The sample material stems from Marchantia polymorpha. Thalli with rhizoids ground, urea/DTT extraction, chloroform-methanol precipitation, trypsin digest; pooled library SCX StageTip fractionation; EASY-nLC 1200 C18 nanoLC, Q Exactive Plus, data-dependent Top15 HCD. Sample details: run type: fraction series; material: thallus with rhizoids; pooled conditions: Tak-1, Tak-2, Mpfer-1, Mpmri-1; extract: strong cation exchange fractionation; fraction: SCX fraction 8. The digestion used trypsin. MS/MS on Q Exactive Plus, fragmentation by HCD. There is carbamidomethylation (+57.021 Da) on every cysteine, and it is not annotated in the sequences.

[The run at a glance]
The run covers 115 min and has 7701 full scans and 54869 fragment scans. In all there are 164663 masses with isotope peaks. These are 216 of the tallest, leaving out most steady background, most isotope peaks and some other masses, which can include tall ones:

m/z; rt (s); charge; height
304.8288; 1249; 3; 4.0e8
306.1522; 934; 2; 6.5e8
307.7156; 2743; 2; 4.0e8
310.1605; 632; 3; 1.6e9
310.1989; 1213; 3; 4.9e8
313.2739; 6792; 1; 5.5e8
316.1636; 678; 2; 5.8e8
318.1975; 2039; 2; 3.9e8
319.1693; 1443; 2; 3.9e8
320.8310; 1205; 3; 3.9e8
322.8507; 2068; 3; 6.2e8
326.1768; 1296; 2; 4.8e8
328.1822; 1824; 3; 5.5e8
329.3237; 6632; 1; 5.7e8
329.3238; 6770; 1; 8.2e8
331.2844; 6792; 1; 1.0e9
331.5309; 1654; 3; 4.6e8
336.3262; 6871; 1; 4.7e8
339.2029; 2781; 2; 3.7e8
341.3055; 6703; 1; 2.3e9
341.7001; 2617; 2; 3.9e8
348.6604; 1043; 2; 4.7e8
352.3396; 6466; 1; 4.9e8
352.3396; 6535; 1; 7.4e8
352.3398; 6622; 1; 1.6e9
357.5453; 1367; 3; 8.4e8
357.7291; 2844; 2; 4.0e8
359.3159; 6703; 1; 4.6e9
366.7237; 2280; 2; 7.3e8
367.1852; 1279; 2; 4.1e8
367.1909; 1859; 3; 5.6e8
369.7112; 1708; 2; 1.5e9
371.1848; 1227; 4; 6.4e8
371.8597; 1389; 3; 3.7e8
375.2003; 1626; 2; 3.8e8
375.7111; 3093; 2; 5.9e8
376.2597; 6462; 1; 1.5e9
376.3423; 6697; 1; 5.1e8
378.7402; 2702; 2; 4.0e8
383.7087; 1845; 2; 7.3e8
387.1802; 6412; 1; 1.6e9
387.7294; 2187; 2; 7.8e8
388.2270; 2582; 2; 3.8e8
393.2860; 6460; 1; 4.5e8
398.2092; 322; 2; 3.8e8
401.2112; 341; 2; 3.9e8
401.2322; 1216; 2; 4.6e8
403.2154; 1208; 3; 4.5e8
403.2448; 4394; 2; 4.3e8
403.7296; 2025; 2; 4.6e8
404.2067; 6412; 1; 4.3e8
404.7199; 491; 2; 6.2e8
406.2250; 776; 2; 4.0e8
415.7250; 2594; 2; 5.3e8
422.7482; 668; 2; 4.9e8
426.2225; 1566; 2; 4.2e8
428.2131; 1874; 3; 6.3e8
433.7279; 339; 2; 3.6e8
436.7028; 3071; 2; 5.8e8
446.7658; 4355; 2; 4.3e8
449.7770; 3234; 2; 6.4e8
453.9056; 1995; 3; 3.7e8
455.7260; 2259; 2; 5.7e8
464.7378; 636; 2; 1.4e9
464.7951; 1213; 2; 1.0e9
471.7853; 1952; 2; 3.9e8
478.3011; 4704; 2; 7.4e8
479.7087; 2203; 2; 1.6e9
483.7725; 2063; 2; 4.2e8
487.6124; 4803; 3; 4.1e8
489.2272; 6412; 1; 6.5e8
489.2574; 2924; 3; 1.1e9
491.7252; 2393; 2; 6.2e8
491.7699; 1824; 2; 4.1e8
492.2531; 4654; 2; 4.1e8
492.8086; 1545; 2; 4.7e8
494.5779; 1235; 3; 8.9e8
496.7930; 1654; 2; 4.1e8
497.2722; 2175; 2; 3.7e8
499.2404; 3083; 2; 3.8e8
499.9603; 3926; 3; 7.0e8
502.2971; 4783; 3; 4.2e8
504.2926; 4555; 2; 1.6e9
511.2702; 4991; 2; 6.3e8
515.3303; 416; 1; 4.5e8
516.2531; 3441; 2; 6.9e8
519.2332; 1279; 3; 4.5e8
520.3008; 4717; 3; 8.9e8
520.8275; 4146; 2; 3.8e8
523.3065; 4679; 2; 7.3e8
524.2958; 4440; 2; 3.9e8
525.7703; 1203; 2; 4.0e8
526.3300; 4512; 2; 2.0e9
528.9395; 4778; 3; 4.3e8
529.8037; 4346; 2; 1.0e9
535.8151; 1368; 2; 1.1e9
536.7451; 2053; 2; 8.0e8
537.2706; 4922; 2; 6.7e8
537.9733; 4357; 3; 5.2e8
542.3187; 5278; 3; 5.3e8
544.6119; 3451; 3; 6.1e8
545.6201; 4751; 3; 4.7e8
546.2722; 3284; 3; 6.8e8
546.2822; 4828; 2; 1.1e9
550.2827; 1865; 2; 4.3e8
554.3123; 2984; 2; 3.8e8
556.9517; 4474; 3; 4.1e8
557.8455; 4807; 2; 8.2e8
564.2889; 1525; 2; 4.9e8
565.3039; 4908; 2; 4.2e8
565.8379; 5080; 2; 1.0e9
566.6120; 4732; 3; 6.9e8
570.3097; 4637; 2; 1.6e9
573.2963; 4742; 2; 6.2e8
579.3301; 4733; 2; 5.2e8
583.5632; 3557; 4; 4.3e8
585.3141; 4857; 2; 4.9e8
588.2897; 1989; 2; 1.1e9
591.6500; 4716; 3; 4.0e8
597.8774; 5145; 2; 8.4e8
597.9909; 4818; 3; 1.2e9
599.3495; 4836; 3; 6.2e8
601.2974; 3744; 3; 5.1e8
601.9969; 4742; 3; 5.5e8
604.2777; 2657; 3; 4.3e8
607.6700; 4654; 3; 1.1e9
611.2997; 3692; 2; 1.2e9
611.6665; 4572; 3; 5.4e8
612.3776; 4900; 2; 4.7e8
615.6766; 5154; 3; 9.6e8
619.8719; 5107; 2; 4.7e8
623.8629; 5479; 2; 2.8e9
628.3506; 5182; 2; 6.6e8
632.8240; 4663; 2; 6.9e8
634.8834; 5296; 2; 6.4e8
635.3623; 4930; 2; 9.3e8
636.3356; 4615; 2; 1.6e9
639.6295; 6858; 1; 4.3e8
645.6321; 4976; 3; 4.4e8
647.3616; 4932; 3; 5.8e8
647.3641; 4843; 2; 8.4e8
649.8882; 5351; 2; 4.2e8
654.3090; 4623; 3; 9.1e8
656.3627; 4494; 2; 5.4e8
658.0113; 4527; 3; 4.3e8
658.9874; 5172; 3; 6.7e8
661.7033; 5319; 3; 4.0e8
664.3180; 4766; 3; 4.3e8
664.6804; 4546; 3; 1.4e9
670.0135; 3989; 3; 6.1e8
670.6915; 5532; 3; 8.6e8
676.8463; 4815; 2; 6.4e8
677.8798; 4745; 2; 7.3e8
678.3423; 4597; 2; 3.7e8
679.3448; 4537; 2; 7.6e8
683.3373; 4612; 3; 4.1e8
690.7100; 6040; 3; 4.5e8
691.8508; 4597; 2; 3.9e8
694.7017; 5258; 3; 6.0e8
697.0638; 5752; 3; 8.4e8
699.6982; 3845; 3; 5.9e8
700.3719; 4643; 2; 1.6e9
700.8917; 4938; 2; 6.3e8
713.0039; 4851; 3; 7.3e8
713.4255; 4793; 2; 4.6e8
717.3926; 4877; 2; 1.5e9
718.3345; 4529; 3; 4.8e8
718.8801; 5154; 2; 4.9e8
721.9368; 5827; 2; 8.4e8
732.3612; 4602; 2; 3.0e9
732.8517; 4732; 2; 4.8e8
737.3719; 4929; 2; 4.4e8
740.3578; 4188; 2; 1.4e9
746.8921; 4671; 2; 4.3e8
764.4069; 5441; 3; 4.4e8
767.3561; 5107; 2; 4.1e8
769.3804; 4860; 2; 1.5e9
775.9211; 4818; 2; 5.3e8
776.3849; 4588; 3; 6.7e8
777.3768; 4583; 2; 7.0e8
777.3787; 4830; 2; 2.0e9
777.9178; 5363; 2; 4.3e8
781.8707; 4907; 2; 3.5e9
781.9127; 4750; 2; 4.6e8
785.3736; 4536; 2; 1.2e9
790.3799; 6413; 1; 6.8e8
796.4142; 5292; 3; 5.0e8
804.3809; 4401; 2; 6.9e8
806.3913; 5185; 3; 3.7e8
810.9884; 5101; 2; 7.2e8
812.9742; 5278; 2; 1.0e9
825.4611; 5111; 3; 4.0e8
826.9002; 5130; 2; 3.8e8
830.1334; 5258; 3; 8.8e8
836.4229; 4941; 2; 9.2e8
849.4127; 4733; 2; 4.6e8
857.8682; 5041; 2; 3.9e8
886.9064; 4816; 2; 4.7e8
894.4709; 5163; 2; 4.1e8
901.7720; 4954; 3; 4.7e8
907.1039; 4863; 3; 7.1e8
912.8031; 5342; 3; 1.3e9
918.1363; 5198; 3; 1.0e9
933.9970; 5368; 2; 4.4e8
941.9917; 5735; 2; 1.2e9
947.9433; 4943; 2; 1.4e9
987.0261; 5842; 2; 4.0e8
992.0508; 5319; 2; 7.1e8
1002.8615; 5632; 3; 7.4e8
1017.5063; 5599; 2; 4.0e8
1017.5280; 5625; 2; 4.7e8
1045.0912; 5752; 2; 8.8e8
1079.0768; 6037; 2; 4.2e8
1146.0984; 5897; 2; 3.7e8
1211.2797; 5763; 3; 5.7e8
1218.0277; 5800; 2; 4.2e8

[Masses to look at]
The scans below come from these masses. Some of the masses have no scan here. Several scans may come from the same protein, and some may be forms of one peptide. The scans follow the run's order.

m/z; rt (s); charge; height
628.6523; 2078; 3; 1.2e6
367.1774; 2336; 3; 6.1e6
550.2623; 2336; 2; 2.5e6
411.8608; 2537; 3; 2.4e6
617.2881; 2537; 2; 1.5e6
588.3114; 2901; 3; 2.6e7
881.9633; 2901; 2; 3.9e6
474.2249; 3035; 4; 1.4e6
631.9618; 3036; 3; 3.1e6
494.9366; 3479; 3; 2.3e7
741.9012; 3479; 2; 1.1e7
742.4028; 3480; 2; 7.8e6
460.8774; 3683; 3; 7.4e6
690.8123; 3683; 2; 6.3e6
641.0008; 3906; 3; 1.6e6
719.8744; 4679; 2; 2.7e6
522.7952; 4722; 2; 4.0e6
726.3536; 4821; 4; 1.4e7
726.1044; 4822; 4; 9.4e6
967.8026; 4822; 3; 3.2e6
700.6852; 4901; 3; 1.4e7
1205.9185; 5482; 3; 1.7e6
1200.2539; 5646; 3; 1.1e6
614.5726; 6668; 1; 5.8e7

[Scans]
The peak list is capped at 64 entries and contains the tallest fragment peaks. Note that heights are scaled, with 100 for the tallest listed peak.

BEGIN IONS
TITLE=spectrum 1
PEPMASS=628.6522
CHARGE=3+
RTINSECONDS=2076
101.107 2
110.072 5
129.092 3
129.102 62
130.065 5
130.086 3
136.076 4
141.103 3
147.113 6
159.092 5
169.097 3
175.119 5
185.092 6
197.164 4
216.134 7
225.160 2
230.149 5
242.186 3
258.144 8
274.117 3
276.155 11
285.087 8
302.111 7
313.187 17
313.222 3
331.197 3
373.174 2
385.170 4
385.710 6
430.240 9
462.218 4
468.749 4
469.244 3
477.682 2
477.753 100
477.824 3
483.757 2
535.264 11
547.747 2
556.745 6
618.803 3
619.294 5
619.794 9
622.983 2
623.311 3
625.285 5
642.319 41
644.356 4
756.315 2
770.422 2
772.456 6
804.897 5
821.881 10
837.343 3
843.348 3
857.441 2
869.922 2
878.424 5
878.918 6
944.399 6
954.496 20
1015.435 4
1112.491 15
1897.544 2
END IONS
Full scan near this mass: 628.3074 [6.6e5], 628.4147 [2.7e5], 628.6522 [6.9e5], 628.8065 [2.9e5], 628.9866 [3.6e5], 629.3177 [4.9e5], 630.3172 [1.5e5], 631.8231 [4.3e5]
Peak assignments:
  129.10 y1-H2O
  313.19 int TTK-H2O
  1112.49 y10
  276.16 y2
  821.88 y15(2+)
  258.14 y2-H2O
  556.75 y10(2+)
  147.11 y1
  878.92 y16(2+)+i
  944.40 y8
  772.46 b7
  878.42 y16(2+)
  804.90 b15(2+)
  625.29 y5
  462.22 y4
  644.36 b6
  136.08 imm(Y)
  1015.44 y9
  843.35 y7
  242.19 b2
  313.22 b3
  130.09 y1-NH3
  331.20 int TTK
  547.75 y10-H2O(2+)
  225.16 b2-NH3
  101.11 a1
  622.98 p-NH3(3+)
  869.92 y16-NH3(2+)
  756.32 y6
  373.17 y3-H2O
Hits:
#1 KLAETTKPATSMYADEK	99%
Likely interfering peptide: WDPSKPDGTPR [z=2] - y1 175.12, b2 302.11, y4 430.24, y6 642.32, y8 857.44, y9 954.50

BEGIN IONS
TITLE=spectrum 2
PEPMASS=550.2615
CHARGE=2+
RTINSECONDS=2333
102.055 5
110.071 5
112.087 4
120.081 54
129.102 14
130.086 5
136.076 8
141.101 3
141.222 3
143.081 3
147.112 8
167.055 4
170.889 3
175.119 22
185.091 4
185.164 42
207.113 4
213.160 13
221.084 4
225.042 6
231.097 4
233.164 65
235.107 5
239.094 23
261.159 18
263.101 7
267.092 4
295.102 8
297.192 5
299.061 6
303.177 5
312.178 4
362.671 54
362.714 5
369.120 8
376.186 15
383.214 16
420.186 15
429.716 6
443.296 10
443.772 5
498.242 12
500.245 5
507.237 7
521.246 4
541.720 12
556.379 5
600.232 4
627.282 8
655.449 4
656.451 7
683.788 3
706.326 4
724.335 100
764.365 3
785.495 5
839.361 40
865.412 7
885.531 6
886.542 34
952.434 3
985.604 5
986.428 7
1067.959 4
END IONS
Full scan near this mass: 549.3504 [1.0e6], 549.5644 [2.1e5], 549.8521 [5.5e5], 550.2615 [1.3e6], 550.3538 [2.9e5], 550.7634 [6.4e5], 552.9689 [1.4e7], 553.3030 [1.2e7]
Peak assignments:
  724.34 y6
  233.16 a2
  120.08 imm(F)
  362.67 y6(2+)
  839.36 y7
  175.12 y1
  261.16 b2
  383.21 y3
  420.19 y7(2+)
  376.19 b3
  498.24 y4
  627.28 y5
  263.10 int FD
  986.43 y8
  110.07 imm(H)
  102.06 imm(E)
  235.11 int FD-CO
  312.18 y2
  706.33 y6-H2O
  112.09 imm(R-NH3)
Hits:
#1 LFDPEDAHR	99%

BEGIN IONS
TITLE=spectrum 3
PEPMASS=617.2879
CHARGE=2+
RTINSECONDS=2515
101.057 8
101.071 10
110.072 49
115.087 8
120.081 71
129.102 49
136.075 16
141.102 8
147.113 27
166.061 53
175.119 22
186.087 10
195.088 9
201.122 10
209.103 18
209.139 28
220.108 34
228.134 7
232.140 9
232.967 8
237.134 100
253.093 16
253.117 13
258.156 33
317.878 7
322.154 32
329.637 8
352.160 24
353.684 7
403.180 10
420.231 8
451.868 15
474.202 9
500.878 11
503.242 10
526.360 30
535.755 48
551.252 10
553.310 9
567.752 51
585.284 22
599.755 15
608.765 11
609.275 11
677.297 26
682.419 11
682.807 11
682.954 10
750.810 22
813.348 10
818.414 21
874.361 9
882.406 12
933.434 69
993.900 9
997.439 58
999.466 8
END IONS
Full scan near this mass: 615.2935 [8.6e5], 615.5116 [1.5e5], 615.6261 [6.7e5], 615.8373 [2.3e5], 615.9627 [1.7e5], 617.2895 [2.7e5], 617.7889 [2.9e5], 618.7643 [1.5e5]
Peak assignments:
  237.13 b2
  120.08 imm(F)
  933.43 y8-CH4SO
  997.44 y8
  567.75 y9(2+)
  110.07 imm(H)
  535.76 y9-CH4SO(2+)
  258.16 y2-CH4SO
  322.15 y2
  209.14 a2
  352.16 b3
  175.12 y1
  585.28 p-CH4SO(2+)
  818.41 y7-CH4SO
  882.41 y7
Hits:
#1 VHDANLFDM(+15.99)R	99%

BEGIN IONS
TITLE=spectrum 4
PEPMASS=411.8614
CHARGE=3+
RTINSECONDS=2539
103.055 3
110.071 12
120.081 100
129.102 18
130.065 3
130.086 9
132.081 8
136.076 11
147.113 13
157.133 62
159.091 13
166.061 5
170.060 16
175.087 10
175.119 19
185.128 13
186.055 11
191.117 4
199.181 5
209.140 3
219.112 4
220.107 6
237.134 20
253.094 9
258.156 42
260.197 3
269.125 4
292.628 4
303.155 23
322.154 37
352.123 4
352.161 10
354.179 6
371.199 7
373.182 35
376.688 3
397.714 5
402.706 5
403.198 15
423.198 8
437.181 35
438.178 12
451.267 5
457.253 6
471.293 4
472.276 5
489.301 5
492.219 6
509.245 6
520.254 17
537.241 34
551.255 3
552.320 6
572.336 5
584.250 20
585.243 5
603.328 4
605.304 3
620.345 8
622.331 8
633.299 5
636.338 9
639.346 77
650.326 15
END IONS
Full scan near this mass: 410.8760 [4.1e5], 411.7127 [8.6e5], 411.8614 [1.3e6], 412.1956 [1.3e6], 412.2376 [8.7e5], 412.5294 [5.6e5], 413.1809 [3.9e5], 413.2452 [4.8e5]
The same neutral mass as scan 3, in a different charge state and at about the same time. Shared peaks include that scan's b2, b3, y1 and y2.
Peak assignments:
  120.08 imm(F)
  258.16 y2-CH4SO
  322.15 y2
  437.18 y3
  373.18 y3-CH4SO
  537.24 b5
  237.13 b2
  584.25 y4
  175.12 y1
  520.25 y4-CH4SO
  650.33 b6
  110.07 imm(H)
  352.16 b3
  423.20 b4
  622.33 a6
  509.25 a5
  633.30 b6-NH3
  269.13 b5(2+)
  292.63 y4(2+)
  209.14 a2
Hits:
#1 VHDANLFDM(+15.99)R	99%

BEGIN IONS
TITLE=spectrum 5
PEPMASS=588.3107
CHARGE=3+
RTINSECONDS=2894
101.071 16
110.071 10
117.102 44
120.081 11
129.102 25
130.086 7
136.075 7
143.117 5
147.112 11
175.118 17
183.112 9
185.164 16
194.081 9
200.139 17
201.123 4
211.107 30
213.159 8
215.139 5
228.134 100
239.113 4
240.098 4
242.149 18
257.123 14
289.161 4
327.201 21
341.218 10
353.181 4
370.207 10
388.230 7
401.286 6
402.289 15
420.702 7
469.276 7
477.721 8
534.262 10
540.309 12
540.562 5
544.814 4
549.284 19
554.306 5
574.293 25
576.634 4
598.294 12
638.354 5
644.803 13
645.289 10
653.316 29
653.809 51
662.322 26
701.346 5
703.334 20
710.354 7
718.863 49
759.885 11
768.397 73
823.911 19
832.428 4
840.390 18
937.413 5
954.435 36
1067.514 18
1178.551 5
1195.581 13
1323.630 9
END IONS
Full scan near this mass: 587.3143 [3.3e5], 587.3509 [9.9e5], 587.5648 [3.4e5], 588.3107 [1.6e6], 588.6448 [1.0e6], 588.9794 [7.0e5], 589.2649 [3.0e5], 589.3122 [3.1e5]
Peak assignments:
  228.13 b2
  768.40 y13(2+)
  653.81 y11-NH3(2+)
  718.86 y12(2+)
  954.44 y8
  211.11 b2-NH3
  653.32 y11-H2O(2+)
  662.32 y11(2+)
  574.29 y5
  327.20 b3
  703.33 y6
  823.91 y14-NH3(2+)
  1067.51 y9
  242.15 int IQ
  840.39 y7
  175.12 y1
  200.14 a2
  101.07 imm(Q)
  185.16 int VI-CO
  257.12 int QQ
  1195.58 y10
  598.29 y10(2+)
  759.89 y13-NH3(2+)
  110.07 imm(H)
  534.26 y9(2+)
  341.22 int QVI
  370.21 int IQQ
  1323.63 y11
  213.16 int VI
  477.72 y8(2+)
  388.23 y3
  710.35 y12-NH3(2+)
  469.28 int QVIQ
  420.70 y7(2+)
  1178.55 y10-NH3
  937.41 y8-NH3
  289.16 y2
  832.43 y14(2+)
Hits:
#1 VQVIQQINHEGEVNR	99%

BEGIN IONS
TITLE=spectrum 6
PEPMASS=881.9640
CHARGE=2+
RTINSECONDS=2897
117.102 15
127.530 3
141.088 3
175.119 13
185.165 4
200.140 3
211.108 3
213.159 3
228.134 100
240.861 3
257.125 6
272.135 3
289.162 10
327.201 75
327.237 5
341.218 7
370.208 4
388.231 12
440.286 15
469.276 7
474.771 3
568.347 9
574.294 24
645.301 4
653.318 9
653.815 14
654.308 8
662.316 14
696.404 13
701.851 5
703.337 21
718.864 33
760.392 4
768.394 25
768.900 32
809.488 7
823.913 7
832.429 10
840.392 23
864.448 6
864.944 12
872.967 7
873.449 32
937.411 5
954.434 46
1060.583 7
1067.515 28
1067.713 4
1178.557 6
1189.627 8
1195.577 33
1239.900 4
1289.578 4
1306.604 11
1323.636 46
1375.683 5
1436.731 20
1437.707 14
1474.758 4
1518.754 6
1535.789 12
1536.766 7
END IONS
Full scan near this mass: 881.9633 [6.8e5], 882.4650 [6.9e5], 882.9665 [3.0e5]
The same neutral mass as scan 5, at another charge and at about the same time. The peaks in common include that scan's y8, y9, y10, y11, y11(2+), y12(2+), y13(2+) and y14(2+).
Peak assignments:
  228.13 b2
  327.20 b3
  954.43 y8
  1323.64 y11
  1195.58 y10
  718.86 y12(2+)
  768.90 y13(2+)+i
  873.45 p-NH3(2+)
  1067.52 y9
  768.39 y13(2+)
  574.29 y5
  840.39 y7
  703.34 y6
  1436.73 y12
  440.29 b4
  662.32 y11(2+)
  653.82 y11-NH3(2+)
  175.12 y1
  696.40 b6
  388.23 y3
  1535.79 y13
  1306.60 y11-NH3
  832.43 y14(2+)
  289.16 y2
  568.35 b5
  653.32 y11-H2O(2+)
  1189.63 b10
  469.28 int QVIQ
  823.91 y14-NH3(2+)
  809.49 b7
  1060.58 b9
  872.97 p-H2O(2+)
  341.22 int QVI
  257.13 int QQ
  1178.56 y10-NH3
  1518.75 y13-NH3
  1375.68 b12
  937.41 y8-NH3
  370.21 int IQQ
  1474.76 b13
  185.17 int VI-CO
  272.14 y2-NH3
  213.16 int VI
  200.14 a2
  211.11 b2-NH3
Hits:
#1 VQVIQQINHEGEVNR	99%

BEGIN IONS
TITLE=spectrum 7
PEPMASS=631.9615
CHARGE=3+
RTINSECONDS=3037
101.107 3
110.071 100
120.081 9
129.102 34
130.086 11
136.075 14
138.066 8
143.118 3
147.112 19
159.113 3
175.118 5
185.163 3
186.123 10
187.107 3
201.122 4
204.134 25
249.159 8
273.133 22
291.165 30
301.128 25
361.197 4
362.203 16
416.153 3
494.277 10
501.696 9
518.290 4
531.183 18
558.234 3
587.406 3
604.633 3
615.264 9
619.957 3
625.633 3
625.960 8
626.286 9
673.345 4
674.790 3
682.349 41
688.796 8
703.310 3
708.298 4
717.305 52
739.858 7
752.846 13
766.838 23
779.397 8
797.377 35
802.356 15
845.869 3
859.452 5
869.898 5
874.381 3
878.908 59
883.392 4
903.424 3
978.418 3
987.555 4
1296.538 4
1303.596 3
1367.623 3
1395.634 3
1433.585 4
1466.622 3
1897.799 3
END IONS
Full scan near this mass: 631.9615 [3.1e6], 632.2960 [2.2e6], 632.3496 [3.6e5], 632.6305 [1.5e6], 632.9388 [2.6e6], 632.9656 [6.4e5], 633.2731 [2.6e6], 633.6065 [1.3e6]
Peak assignments:
  110.07 imm(H)
  878.91 y17(2+)
  717.31 b13(2+)
  682.35 y14(2+)
  797.38 y16(2+)
  129.10 y1-H2O
  291.17 y3
  301.13 b2
  204.13 y2
  766.84 b14(2+)
  273.13 a2
  147.11 y1
  531.18 b4
  362.20 y4
  802.36 b15(2+)
  136.08 imm(Y)
  130.09 y1-NH3
  186.12 y2-H2O
  501.70 b8(2+)
  626.29 p-NH3(3+)
  120.08 imm(F)
  615.26 b11(2+)
  779.40 y9
  625.96 p-H2O(3+)
  688.80 b12(2+)
  739.86 y15(2+)
  869.90 y17-H2O(2+)
  518.29 y6
  708.30 b13-H2O(2+)
  673.35 y14-H2O(2+)
  1433.59 b13
  416.15 b3
  845.87 b16(2+)
  558.23 b9(2+)
  187.11 y2-NH3
  874.38 b17(2+)
  101.11 imm(K)
Hits:
#1 HYDDERGEIGGFGVASGK	99%

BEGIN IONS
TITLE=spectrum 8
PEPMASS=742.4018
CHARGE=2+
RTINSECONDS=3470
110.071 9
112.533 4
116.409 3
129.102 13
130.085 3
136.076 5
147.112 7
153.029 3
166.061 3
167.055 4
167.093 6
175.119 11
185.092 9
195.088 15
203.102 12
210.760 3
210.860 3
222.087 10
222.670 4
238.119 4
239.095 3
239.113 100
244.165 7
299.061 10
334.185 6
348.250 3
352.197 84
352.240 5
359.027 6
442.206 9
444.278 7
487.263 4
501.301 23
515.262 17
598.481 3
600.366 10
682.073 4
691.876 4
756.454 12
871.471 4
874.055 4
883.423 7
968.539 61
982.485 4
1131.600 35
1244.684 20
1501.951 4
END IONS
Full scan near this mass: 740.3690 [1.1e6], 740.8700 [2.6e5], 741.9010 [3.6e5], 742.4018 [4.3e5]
Peak assignments:
  239.11 b2
  352.20 b3
  968.54 y10
  1131.60 y11
  501.30 y5
  1244.68 y12
  515.26 b4
  129.10 y1-H2O
  756.45 y8
  600.37 y6
  110.07 imm(H)
  147.11 y1
  444.28 y4
  883.42 b8
  334.19 b3-H2O
  136.08 imm(Y)
  487.26 a4
  871.47 y9
  982.49 b9
  130.09 y1-NH3
Hits:
#1 THLYPDGVVGPTVK via the M+1 peak	99%

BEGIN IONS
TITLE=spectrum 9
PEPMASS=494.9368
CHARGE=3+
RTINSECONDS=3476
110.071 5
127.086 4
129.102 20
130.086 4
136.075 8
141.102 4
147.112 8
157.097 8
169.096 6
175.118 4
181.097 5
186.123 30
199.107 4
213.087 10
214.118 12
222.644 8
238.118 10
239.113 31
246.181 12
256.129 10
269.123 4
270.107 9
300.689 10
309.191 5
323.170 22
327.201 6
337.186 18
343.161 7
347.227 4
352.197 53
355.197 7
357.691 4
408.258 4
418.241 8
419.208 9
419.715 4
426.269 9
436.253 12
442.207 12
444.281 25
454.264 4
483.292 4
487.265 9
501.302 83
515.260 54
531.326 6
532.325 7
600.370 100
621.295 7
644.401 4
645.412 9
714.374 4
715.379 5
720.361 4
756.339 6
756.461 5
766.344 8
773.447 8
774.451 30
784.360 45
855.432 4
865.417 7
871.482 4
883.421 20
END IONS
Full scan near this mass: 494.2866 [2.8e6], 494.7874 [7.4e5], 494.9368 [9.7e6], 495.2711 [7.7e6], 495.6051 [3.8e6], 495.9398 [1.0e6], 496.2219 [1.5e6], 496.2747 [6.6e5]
Peak assignments:
  600.37 y6
  501.30 y5
  515.26 b4
  352.20 b3
  784.36 b7
  239.11 b2
  444.28 y4
  129.10 y1-H2O
  883.42 b8
  246.18 y2
  256.13 int GPT
  238.12 int GPT-H2O
  300.69 y6(2+)
  213.09 int PD
  487.27 a4
  270.11 int PDG
  426.27 y4-H2O
  147.11 y1
  222.64 y4(2+)
  157.10 int GV
  766.34 b7-H2O
  136.08 imm(Y)
  355.20 int VGPT
  865.42 b8-H2O
  181.10 int PT-H2O
  756.46 y8
  110.07 imm(H)
  199.11 int PT
  347.23 y3
  483.29 y5-H2O
  871.48 y9
  855.43 a8
  130.09 y1-NH3
Hits:
#1 THLYPDGVVGPTVK	99%

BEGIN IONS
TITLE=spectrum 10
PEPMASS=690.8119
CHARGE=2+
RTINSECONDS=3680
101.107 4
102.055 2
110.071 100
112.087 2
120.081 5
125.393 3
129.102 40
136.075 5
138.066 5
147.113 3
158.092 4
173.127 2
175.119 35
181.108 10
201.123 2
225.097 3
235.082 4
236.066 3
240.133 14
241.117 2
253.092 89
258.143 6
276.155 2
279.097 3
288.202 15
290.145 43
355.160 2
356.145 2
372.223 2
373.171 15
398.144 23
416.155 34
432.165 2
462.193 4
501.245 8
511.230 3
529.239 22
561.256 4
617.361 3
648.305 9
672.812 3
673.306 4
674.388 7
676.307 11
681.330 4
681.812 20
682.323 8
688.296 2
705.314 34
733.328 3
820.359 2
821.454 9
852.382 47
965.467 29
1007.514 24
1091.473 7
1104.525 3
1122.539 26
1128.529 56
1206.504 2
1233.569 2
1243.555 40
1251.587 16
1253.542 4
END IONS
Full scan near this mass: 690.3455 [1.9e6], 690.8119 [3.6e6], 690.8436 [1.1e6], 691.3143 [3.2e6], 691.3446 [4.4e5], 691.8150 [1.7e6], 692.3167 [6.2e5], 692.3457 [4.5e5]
Peak assignments:
  110.07 imm(H)
  253.09 b2
  1128.53 y10
  852.38 y8
  290.15 y2
  1243.56 y11
  175.12 y1
  705.31 y7
  416.16 b3
  965.47 y9
  398.14 b3-H2O
  529.24 b4
  676.31 b5
  501.25 a4
  1091.47 b10
  120.08 imm(F)
  136.08 imm(Y)
  561.26 y5
  462.19 y4
  235.08 b2-H2O
  158.09 y1-NH3
  733.33 b6
  225.10 a2
  279.10 int DY
  511.23 b4-H2O
  820.36 b7
  112.09 imm(R-NH3)
  1206.50 b11
Hits:
#1 HDYLFGSVGDDR	99%

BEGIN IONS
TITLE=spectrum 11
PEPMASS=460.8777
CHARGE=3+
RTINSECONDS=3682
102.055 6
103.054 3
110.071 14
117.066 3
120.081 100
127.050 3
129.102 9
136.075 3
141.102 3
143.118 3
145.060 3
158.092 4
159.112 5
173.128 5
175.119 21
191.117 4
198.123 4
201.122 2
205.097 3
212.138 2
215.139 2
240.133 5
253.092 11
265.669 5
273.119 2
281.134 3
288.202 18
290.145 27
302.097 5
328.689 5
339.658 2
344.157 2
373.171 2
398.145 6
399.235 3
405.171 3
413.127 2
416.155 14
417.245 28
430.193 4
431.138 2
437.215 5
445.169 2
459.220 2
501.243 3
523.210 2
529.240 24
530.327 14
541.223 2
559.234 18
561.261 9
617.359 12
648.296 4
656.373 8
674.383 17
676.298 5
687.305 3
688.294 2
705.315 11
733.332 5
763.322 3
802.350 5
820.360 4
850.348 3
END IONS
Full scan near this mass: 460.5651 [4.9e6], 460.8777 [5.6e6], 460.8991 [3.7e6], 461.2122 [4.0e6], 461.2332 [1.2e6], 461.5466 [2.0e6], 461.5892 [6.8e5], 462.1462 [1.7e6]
Same neutral mass as scan 10, at another charge and at about the same time. The peaks in common include that scan's b3, b4, b6, b7, y1, y2, y5 and y7.
Peak assignments:
  120.08 imm(F)
  290.15 y2
  529.24 b4
  175.12 y1
  416.16 b3
  110.07 imm(H)
  705.32 y7
  253.09 b2
  561.26 y5
  398.15 b3-H2O
  802.35 b7-H2O
  733.33 b6
  648.30 y6
  158.09 y1-NH3
  820.36 b7
  145.06 int GS
  501.24 a4
  405.17 y3
  687.31 y7-H2O
  136.08 imm(Y)
  281.13 y5(2+)
  127.05 b2(2+)
  205.10 int FG
  117.07 int GS-CO
  273.12 y2-NH3
  688.29 y7-NH3
  344.16 y7-H2O(2+)
  445.17 y4-NH3
Hits:
#1 HDYLFGSVGDDR	99%

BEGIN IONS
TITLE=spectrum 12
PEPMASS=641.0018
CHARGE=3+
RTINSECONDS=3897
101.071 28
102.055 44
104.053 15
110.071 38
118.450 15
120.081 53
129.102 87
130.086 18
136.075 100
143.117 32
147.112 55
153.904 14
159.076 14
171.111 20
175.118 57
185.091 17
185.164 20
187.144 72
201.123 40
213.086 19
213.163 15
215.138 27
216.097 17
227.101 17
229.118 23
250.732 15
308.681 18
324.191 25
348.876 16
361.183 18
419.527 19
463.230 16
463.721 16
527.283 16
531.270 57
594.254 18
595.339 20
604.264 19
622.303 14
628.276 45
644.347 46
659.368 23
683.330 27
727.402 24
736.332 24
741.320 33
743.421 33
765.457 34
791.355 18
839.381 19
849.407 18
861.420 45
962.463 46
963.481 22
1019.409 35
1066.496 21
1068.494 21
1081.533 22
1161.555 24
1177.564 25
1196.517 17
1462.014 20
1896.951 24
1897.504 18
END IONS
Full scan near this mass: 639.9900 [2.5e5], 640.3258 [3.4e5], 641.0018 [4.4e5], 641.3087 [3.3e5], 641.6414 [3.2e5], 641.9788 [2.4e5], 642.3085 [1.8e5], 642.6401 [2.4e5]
Peak assignments: nothing assigned
Hits: none found

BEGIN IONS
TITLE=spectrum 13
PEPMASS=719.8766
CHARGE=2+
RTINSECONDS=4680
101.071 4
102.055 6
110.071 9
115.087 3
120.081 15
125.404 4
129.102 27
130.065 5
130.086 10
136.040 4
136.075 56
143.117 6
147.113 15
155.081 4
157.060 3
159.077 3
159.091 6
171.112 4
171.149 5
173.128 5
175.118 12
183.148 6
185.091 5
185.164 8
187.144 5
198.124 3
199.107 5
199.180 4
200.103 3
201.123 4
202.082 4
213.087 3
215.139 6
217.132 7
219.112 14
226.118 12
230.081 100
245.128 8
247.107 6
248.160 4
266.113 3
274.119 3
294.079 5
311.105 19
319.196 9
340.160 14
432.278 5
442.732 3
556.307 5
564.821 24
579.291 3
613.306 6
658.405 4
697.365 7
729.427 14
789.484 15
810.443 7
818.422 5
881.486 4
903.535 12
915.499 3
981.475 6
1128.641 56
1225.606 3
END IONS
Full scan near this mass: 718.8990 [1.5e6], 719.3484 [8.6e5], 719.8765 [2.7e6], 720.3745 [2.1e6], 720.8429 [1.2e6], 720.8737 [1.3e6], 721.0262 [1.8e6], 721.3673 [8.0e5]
Peak assignments:
  136.08 imm(Y)
  1128.64 y10
  129.10 y1-H2O
  564.82 y10(2+)
  311.11 b2
  789.48 y7
  120.08 imm(F)
  147.11 y1
  340.16 int PQN
  903.54 y8
  130.09 y1-NH3
  319.20 y3
  697.37 int PQNPFL
  247.11 b2-CH4SO
  556.31 y10-NH3(2+)
  432.28 y4
  101.07 imm(Q)
  248.16 y2
Hits:
#1 YM(+15.99)PQNPFLIATK	99%

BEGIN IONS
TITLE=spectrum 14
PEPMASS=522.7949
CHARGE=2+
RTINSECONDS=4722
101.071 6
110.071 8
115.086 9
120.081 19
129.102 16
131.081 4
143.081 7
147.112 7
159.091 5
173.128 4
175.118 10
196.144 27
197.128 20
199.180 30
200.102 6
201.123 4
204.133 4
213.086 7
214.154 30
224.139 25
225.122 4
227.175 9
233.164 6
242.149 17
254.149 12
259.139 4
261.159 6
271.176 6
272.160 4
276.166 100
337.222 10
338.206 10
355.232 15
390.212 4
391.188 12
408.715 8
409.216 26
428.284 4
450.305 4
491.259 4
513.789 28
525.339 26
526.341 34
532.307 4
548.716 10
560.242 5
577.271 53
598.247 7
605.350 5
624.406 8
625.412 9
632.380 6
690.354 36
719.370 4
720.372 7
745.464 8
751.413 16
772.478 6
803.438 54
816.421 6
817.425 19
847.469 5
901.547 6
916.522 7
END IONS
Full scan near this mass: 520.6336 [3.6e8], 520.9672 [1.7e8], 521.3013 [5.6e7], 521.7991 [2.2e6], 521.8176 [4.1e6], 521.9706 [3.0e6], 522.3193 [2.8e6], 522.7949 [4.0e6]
Peak assignments:
  276.17 y2
  803.44 y6
  577.27 y4
  690.35 y5
  214.15 a2
  199.18 int LL-CO
  513.79 p-H2O(2+)
  224.14 b2-H2O
  242.15 b2
  751.41 b6-H2O
  355.23 b3
  391.19 y3
  337.22 b3-H2O
  338.21 b3-NH3
  175.12 y1
  227.18 int LL
  916.52 y7
  101.07 a1
  159.09 imm(W)
  560.24 y4-NH3
  450.31 b4-H2O
  259.14 y2-NH3
  225.12 b2-NH3
Hits:
#1 QLLIWDTR	99%

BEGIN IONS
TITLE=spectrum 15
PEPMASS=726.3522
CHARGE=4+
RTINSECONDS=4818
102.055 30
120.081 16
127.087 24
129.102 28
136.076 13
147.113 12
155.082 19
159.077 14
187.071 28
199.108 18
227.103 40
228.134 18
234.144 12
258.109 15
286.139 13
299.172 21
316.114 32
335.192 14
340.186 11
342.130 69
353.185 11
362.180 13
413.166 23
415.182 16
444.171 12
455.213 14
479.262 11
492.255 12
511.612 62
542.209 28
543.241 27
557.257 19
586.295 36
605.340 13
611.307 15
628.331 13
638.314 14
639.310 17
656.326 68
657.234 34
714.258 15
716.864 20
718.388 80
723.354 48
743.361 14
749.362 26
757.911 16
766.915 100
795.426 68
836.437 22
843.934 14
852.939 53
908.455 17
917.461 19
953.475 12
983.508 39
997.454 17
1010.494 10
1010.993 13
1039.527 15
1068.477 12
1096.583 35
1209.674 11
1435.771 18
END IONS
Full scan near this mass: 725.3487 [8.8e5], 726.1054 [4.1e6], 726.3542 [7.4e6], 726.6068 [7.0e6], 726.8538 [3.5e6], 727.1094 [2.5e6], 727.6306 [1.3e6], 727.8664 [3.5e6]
Peak assignments:
  766.92 y14(2+)
  718.39 y13(2+)
  342.13 int PED
  795.43 y15(2+)
  656.33 b6
  511.61 y14(3+)
  852.94 y16(2+)
  723.35 y7
  227.10 int PE
  983.51 y9
  586.30 y6
  1096.58 y10
  657.23 int PEDAED
  316.11 int GEE
  102.06 imm(E)
  129.10 a2
  187.07 int GE
  542.21 int PEDAE
  543.24 b5
  749.36 y21(3+)
  127.09 int GP-CO
  413.17 int PEDA
  836.44 y8
  155.08 int GP
  917.46 y17(2+)
  199.11 int PE-CO
  1435.77 y13
  997.45 b9
  908.46 y17-H2O(2+)
  120.08 imm(F)
  415.18 b4
  757.91 y14-H2O(2+)
  258.11 int EQ
  843.93 y16-H2O(2+)
  159.08 int GE-CO
  638.31 b6-H2O
  335.19 y3
  455.21 int LPED
  1010.99 y19(2+)+i
  628.33 a6
  362.18 y7(2+)
  605.34 y11(2+)
  286.14 b3
  234.14 y2
  147.11 y1
  1068.48 b10
  444.17 int GEEQ
  492.26 y9(2+)
  479.26 y13(3+)
  1209.67 y11
  340.19 int LPE
  1010.49 y19(2+)
Hits:
#1 VGEEQLPEDAEDGPPELLFIHGGHTSK via the M+1 peak	99%

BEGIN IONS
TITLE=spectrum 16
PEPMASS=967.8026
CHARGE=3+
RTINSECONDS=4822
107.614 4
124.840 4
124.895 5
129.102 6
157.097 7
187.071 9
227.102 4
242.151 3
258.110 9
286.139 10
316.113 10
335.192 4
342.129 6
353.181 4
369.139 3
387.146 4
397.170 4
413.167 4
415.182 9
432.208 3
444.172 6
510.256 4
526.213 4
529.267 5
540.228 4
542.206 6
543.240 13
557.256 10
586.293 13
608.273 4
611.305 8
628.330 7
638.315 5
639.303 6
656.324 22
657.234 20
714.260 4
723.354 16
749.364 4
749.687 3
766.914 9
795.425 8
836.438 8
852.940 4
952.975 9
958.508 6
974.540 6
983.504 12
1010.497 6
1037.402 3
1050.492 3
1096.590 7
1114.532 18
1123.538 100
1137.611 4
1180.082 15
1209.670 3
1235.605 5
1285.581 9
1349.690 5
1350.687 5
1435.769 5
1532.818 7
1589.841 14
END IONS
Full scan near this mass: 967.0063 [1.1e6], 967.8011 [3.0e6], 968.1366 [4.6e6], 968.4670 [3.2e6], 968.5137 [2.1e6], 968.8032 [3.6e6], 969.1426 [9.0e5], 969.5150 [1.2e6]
Peak assignments:
  1123.54 y21(2+)
  656.32 b6
  657.23 int PEDAED
  1114.53 y21-H2O(2+)
  723.35 y7
  1180.08 y22(2+)
  1589.84 y15
  586.29 y6
  543.24 b5
  983.50 y9
  286.14 b3
  316.11 int GEE
  187.07 int GE
  952.98 y18(2+)
  258.11 int EQ
  766.91 y14(2+)
  415.18 b4
  795.43 y15(2+)
  836.44 y8
  628.33 a6
  1096.59 y10
  1532.82 y14
  157.10 b2
  1010.50 y19(2+)
  129.10 a2
  342.13 int PED
  639.30 b6-NH3
  542.21 int PEDAE
  444.17 int GEEQ
  1235.61 y23-NH3(2+)
  638.32 b6-H2O
  1435.77 y13
  529.27 y5
  526.21 b5-NH3
  852.94 y16(2+)
  413.17 int PEDA
  335.19 y3
  227.10 int PE
  397.17 b4-H2O
  242.15 int QL
  1209.67 y11
Hits:
#1 VGEEQLPEDAEDGPPELLFIHGGHTSK	99%

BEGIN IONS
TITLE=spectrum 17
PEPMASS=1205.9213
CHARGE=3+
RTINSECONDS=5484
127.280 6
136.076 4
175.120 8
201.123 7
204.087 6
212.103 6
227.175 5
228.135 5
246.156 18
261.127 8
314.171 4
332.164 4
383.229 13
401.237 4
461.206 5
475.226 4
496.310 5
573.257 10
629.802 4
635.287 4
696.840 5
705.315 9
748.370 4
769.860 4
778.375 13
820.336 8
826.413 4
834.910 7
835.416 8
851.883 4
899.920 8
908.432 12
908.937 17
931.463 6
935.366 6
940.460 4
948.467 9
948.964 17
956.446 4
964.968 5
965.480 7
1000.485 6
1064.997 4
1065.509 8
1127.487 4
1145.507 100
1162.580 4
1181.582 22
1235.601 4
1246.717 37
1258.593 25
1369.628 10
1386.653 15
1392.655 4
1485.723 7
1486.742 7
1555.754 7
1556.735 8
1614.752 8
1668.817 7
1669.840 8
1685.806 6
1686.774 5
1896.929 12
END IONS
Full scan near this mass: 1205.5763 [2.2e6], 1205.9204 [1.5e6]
Peak assignments:
  1145.51 y10
  1258.59 y11
  1181.58 b11
  246.16 y2
  908.94 b16(2+)+i
  1386.65 y12
  778.38 b14(2+)
  908.43 b16(2+)
  573.26 y10(2+)
  1369.63 y12-NH3
  705.32 y6
  261.13 int LM(+15.99)
  820.34 y7
  835.42 b15(2+)+i
  175.12 y1
  899.92 b16-NH3(2+)
  1614.75 y14
  1555.75 b14
  834.91 b15(2+)
  1668.82 b15
  1485.72 y13
  935.37 y8
  1685.81 y15
  1000.49 b18(2+)
  212.10 int PN
  461.21 int M(+15.99)LAE
  964.97 b17(2+)
  228.14 int VQ
  696.84 b13(2+)
  227.18 b2
  635.29 int PNYLM(+15.99)
  1065.00 b19(2+)
  1392.66 b13
  748.37 int PNYLM(+15.99)L
  314.17 int LAE
  136.08 imm(Y)
  956.45 b17-NH3(2+)
  769.86 b14-NH3(2+)
  1127.49 y10-H2O
  629.80 y11(2+)
  332.16 int M(+15.99)LA
  475.23 y4
  826.41 b15-NH3(2+)
Hits:
#1 LILGTHTSDNEPNYLM(+15.99)LAEVQLPLDDTENDAR via the M+2 peak	99%

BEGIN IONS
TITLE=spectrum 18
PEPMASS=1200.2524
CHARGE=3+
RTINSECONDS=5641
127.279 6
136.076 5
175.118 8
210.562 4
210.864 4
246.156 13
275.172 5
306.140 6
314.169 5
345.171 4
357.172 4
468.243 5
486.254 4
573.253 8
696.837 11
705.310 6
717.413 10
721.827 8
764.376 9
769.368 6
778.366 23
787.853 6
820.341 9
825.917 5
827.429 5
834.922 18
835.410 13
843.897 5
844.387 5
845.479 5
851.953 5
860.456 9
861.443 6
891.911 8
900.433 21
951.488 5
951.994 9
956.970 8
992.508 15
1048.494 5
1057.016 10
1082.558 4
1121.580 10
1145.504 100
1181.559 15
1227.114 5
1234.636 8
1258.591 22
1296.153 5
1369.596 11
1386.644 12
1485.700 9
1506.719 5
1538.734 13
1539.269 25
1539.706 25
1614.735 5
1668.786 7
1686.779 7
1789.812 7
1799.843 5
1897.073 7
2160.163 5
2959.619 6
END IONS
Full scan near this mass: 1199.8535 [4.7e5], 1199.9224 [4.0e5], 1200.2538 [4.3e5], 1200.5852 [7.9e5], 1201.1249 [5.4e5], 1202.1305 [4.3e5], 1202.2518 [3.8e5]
Peak assignments:
  1145.50 y10
  778.37 b14(2+)
  1258.59 y11
  900.43 b16(2+)
  834.92 b15(2+)
  992.51 b18(2+)
  1181.56 b11
  1538.73 b14-NH3
  246.16 y2
  1386.64 y12
  1369.60 y12-NH3
  696.84 b13(2+)
  1057.02 b19(2+)
  820.34 y7
  1485.70 y13
  891.91 b16-NH3(2+)
  175.12 y1
  573.25 y10(2+)
  956.97 b17(2+)
  1668.79 y15-NH3
  769.37 b14-H2O(2+)
  705.31 y6
  1227.11 b22(2+)
  1614.74 y14
  136.08 imm(Y)
  1048.49 b19-NH3(2+)
  1799.84 b16
  314.17 int LAE
  825.92 b15-H2O(2+)
  357.17 int EVQ
Hits:
#1 LILGTHTSDNEPNYLMLAEVQLPLDDTENDAR via the M+1 peak	90%

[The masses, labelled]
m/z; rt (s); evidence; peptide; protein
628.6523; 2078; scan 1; KLAETTKPATSMYADEK; Dihydroorotate dehydrogenase (quinone), mitochondrial (A0A176WFY0)
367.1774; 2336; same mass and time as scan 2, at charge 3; LFDPEDAHR; Dihydroorotate dehydrogenase (quinone), mitochondrial (A0A176WFY0)
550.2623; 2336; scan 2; LFDPEDAHR; Dihydroorotate dehydrogenase (quinone), mitochondrial (A0A176WFY0)
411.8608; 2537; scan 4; VHDANLFDM(+15.99)R; Isochorismatase-like domain-containing protein (A0A176VZI1)
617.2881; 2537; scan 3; VHDANLFDM(+15.99)R; Isochorismatase-like domain-containing protein (A0A176VZI1)
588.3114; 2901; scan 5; VQVIQQINHEGEVNR; Histone-binding protein RBBP4-like N-terminal domain-containing protein (A0A176VP51)
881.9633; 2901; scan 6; VQVIQQINHEGEVNR; Histone-binding protein RBBP4-like N-terminal domain-containing protein (A0A176VP51)
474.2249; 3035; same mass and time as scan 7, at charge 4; HYDDERGEIGGFGVASGK; Histone-binding protein RBBP4-like N-terminal domain-containing protein (A0A176VP51)
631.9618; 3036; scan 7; HYDDERGEIGGFGVASGK; Histone-binding protein RBBP4-like N-terminal domain-containing protein (A0A176VP51)
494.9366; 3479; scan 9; THLYPDGVVGPTVK; Isochorismatase-like domain-containing protein (A0A176VZI1)
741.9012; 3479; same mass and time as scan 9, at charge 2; THLYPDGVVGPTVK; Isochorismatase-like domain-containing protein (A0A176VZI1)
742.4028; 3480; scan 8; THLYPDGVVGPTVK via the M+1 peak; Isochorismatase-like domain-containing protein (A0A176VZI1)
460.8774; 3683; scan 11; HDYLFGSVGDDR; Histone-binding protein RBBP4-like N-terminal domain-containing protein (A0A176VP51)
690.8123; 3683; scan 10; HDYLFGSVGDDR; Histone-binding protein RBBP4-like N-terminal domain-containing protein (A0A176VP51)
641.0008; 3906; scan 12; unassigned; -
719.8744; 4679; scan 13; YM(+15.99)PQNPFLIATK; Histone-binding protein RBBP4-like N-terminal domain-containing protein (A0A176VP51)
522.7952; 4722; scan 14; QLLIWDTR; Histone-binding protein RBBP4-like N-terminal domain-containing protein (A0A176VP51)
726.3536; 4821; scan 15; VGEEQLPEDAEDGPPELLFIHGGHTSK via the M+1 peak; Histone-binding protein RBBP4-like N-terminal domain-containing protein (A0A176VP51)
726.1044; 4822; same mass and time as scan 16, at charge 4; VGEEQLPEDAEDGPPELLFIHGGHTSK; Histone-binding protein RBBP4-like N-terminal domain-containing protein (A0A176VP51)
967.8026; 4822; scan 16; VGEEQLPEDAEDGPPELLFIHGGHTSK; Histone-binding protein RBBP4-like N-terminal domain-containing protein (A0A176VP51)
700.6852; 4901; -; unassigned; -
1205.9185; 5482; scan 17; LILGTHTSDNEPNYLM(+15.99)LAEVQLPLDDTENDAR via the M+2 peak; Histone-binding protein RBBP4-like N-terminal domain-containing protein (A0A176VP51)
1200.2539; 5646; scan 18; LILGTHTSDNEPNYLMLAEVQLPLDDTENDAR via the M+1 peak; Histone-binding protein RBBP4-like N-terminal domain-containing protein (A0A176VP51)
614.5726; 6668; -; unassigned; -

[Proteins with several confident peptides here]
- Scans 1 and 2: 2 peptides of Dihydroorotate dehydrogenase (quinone), mitochondrial (AXG93_2278s1050, A0A176WFY0). These scans cover residues 102-110 and 222-238 of its 469 residues.
- Scans 3, 4, 8 and 9: 2 peptides of Isochorismatase-like domain-containing protein (AXG93_3457s1410, A0A176VZI1). These scans cover residues 84-97 and 182-191 of its 206 residues.
- Scans 5, 6, 7, 10, 11, 13, 14, 15, 16, 17 and 18: 7 peptides of Histone-binding protein RBBP4-like N-terminal domain-containing protein (AXG93_939s1020, A0A176VP51). These scans cover residues 66-115, 120-134, 137-148, 244-263 and 355-381 of its 429 residues.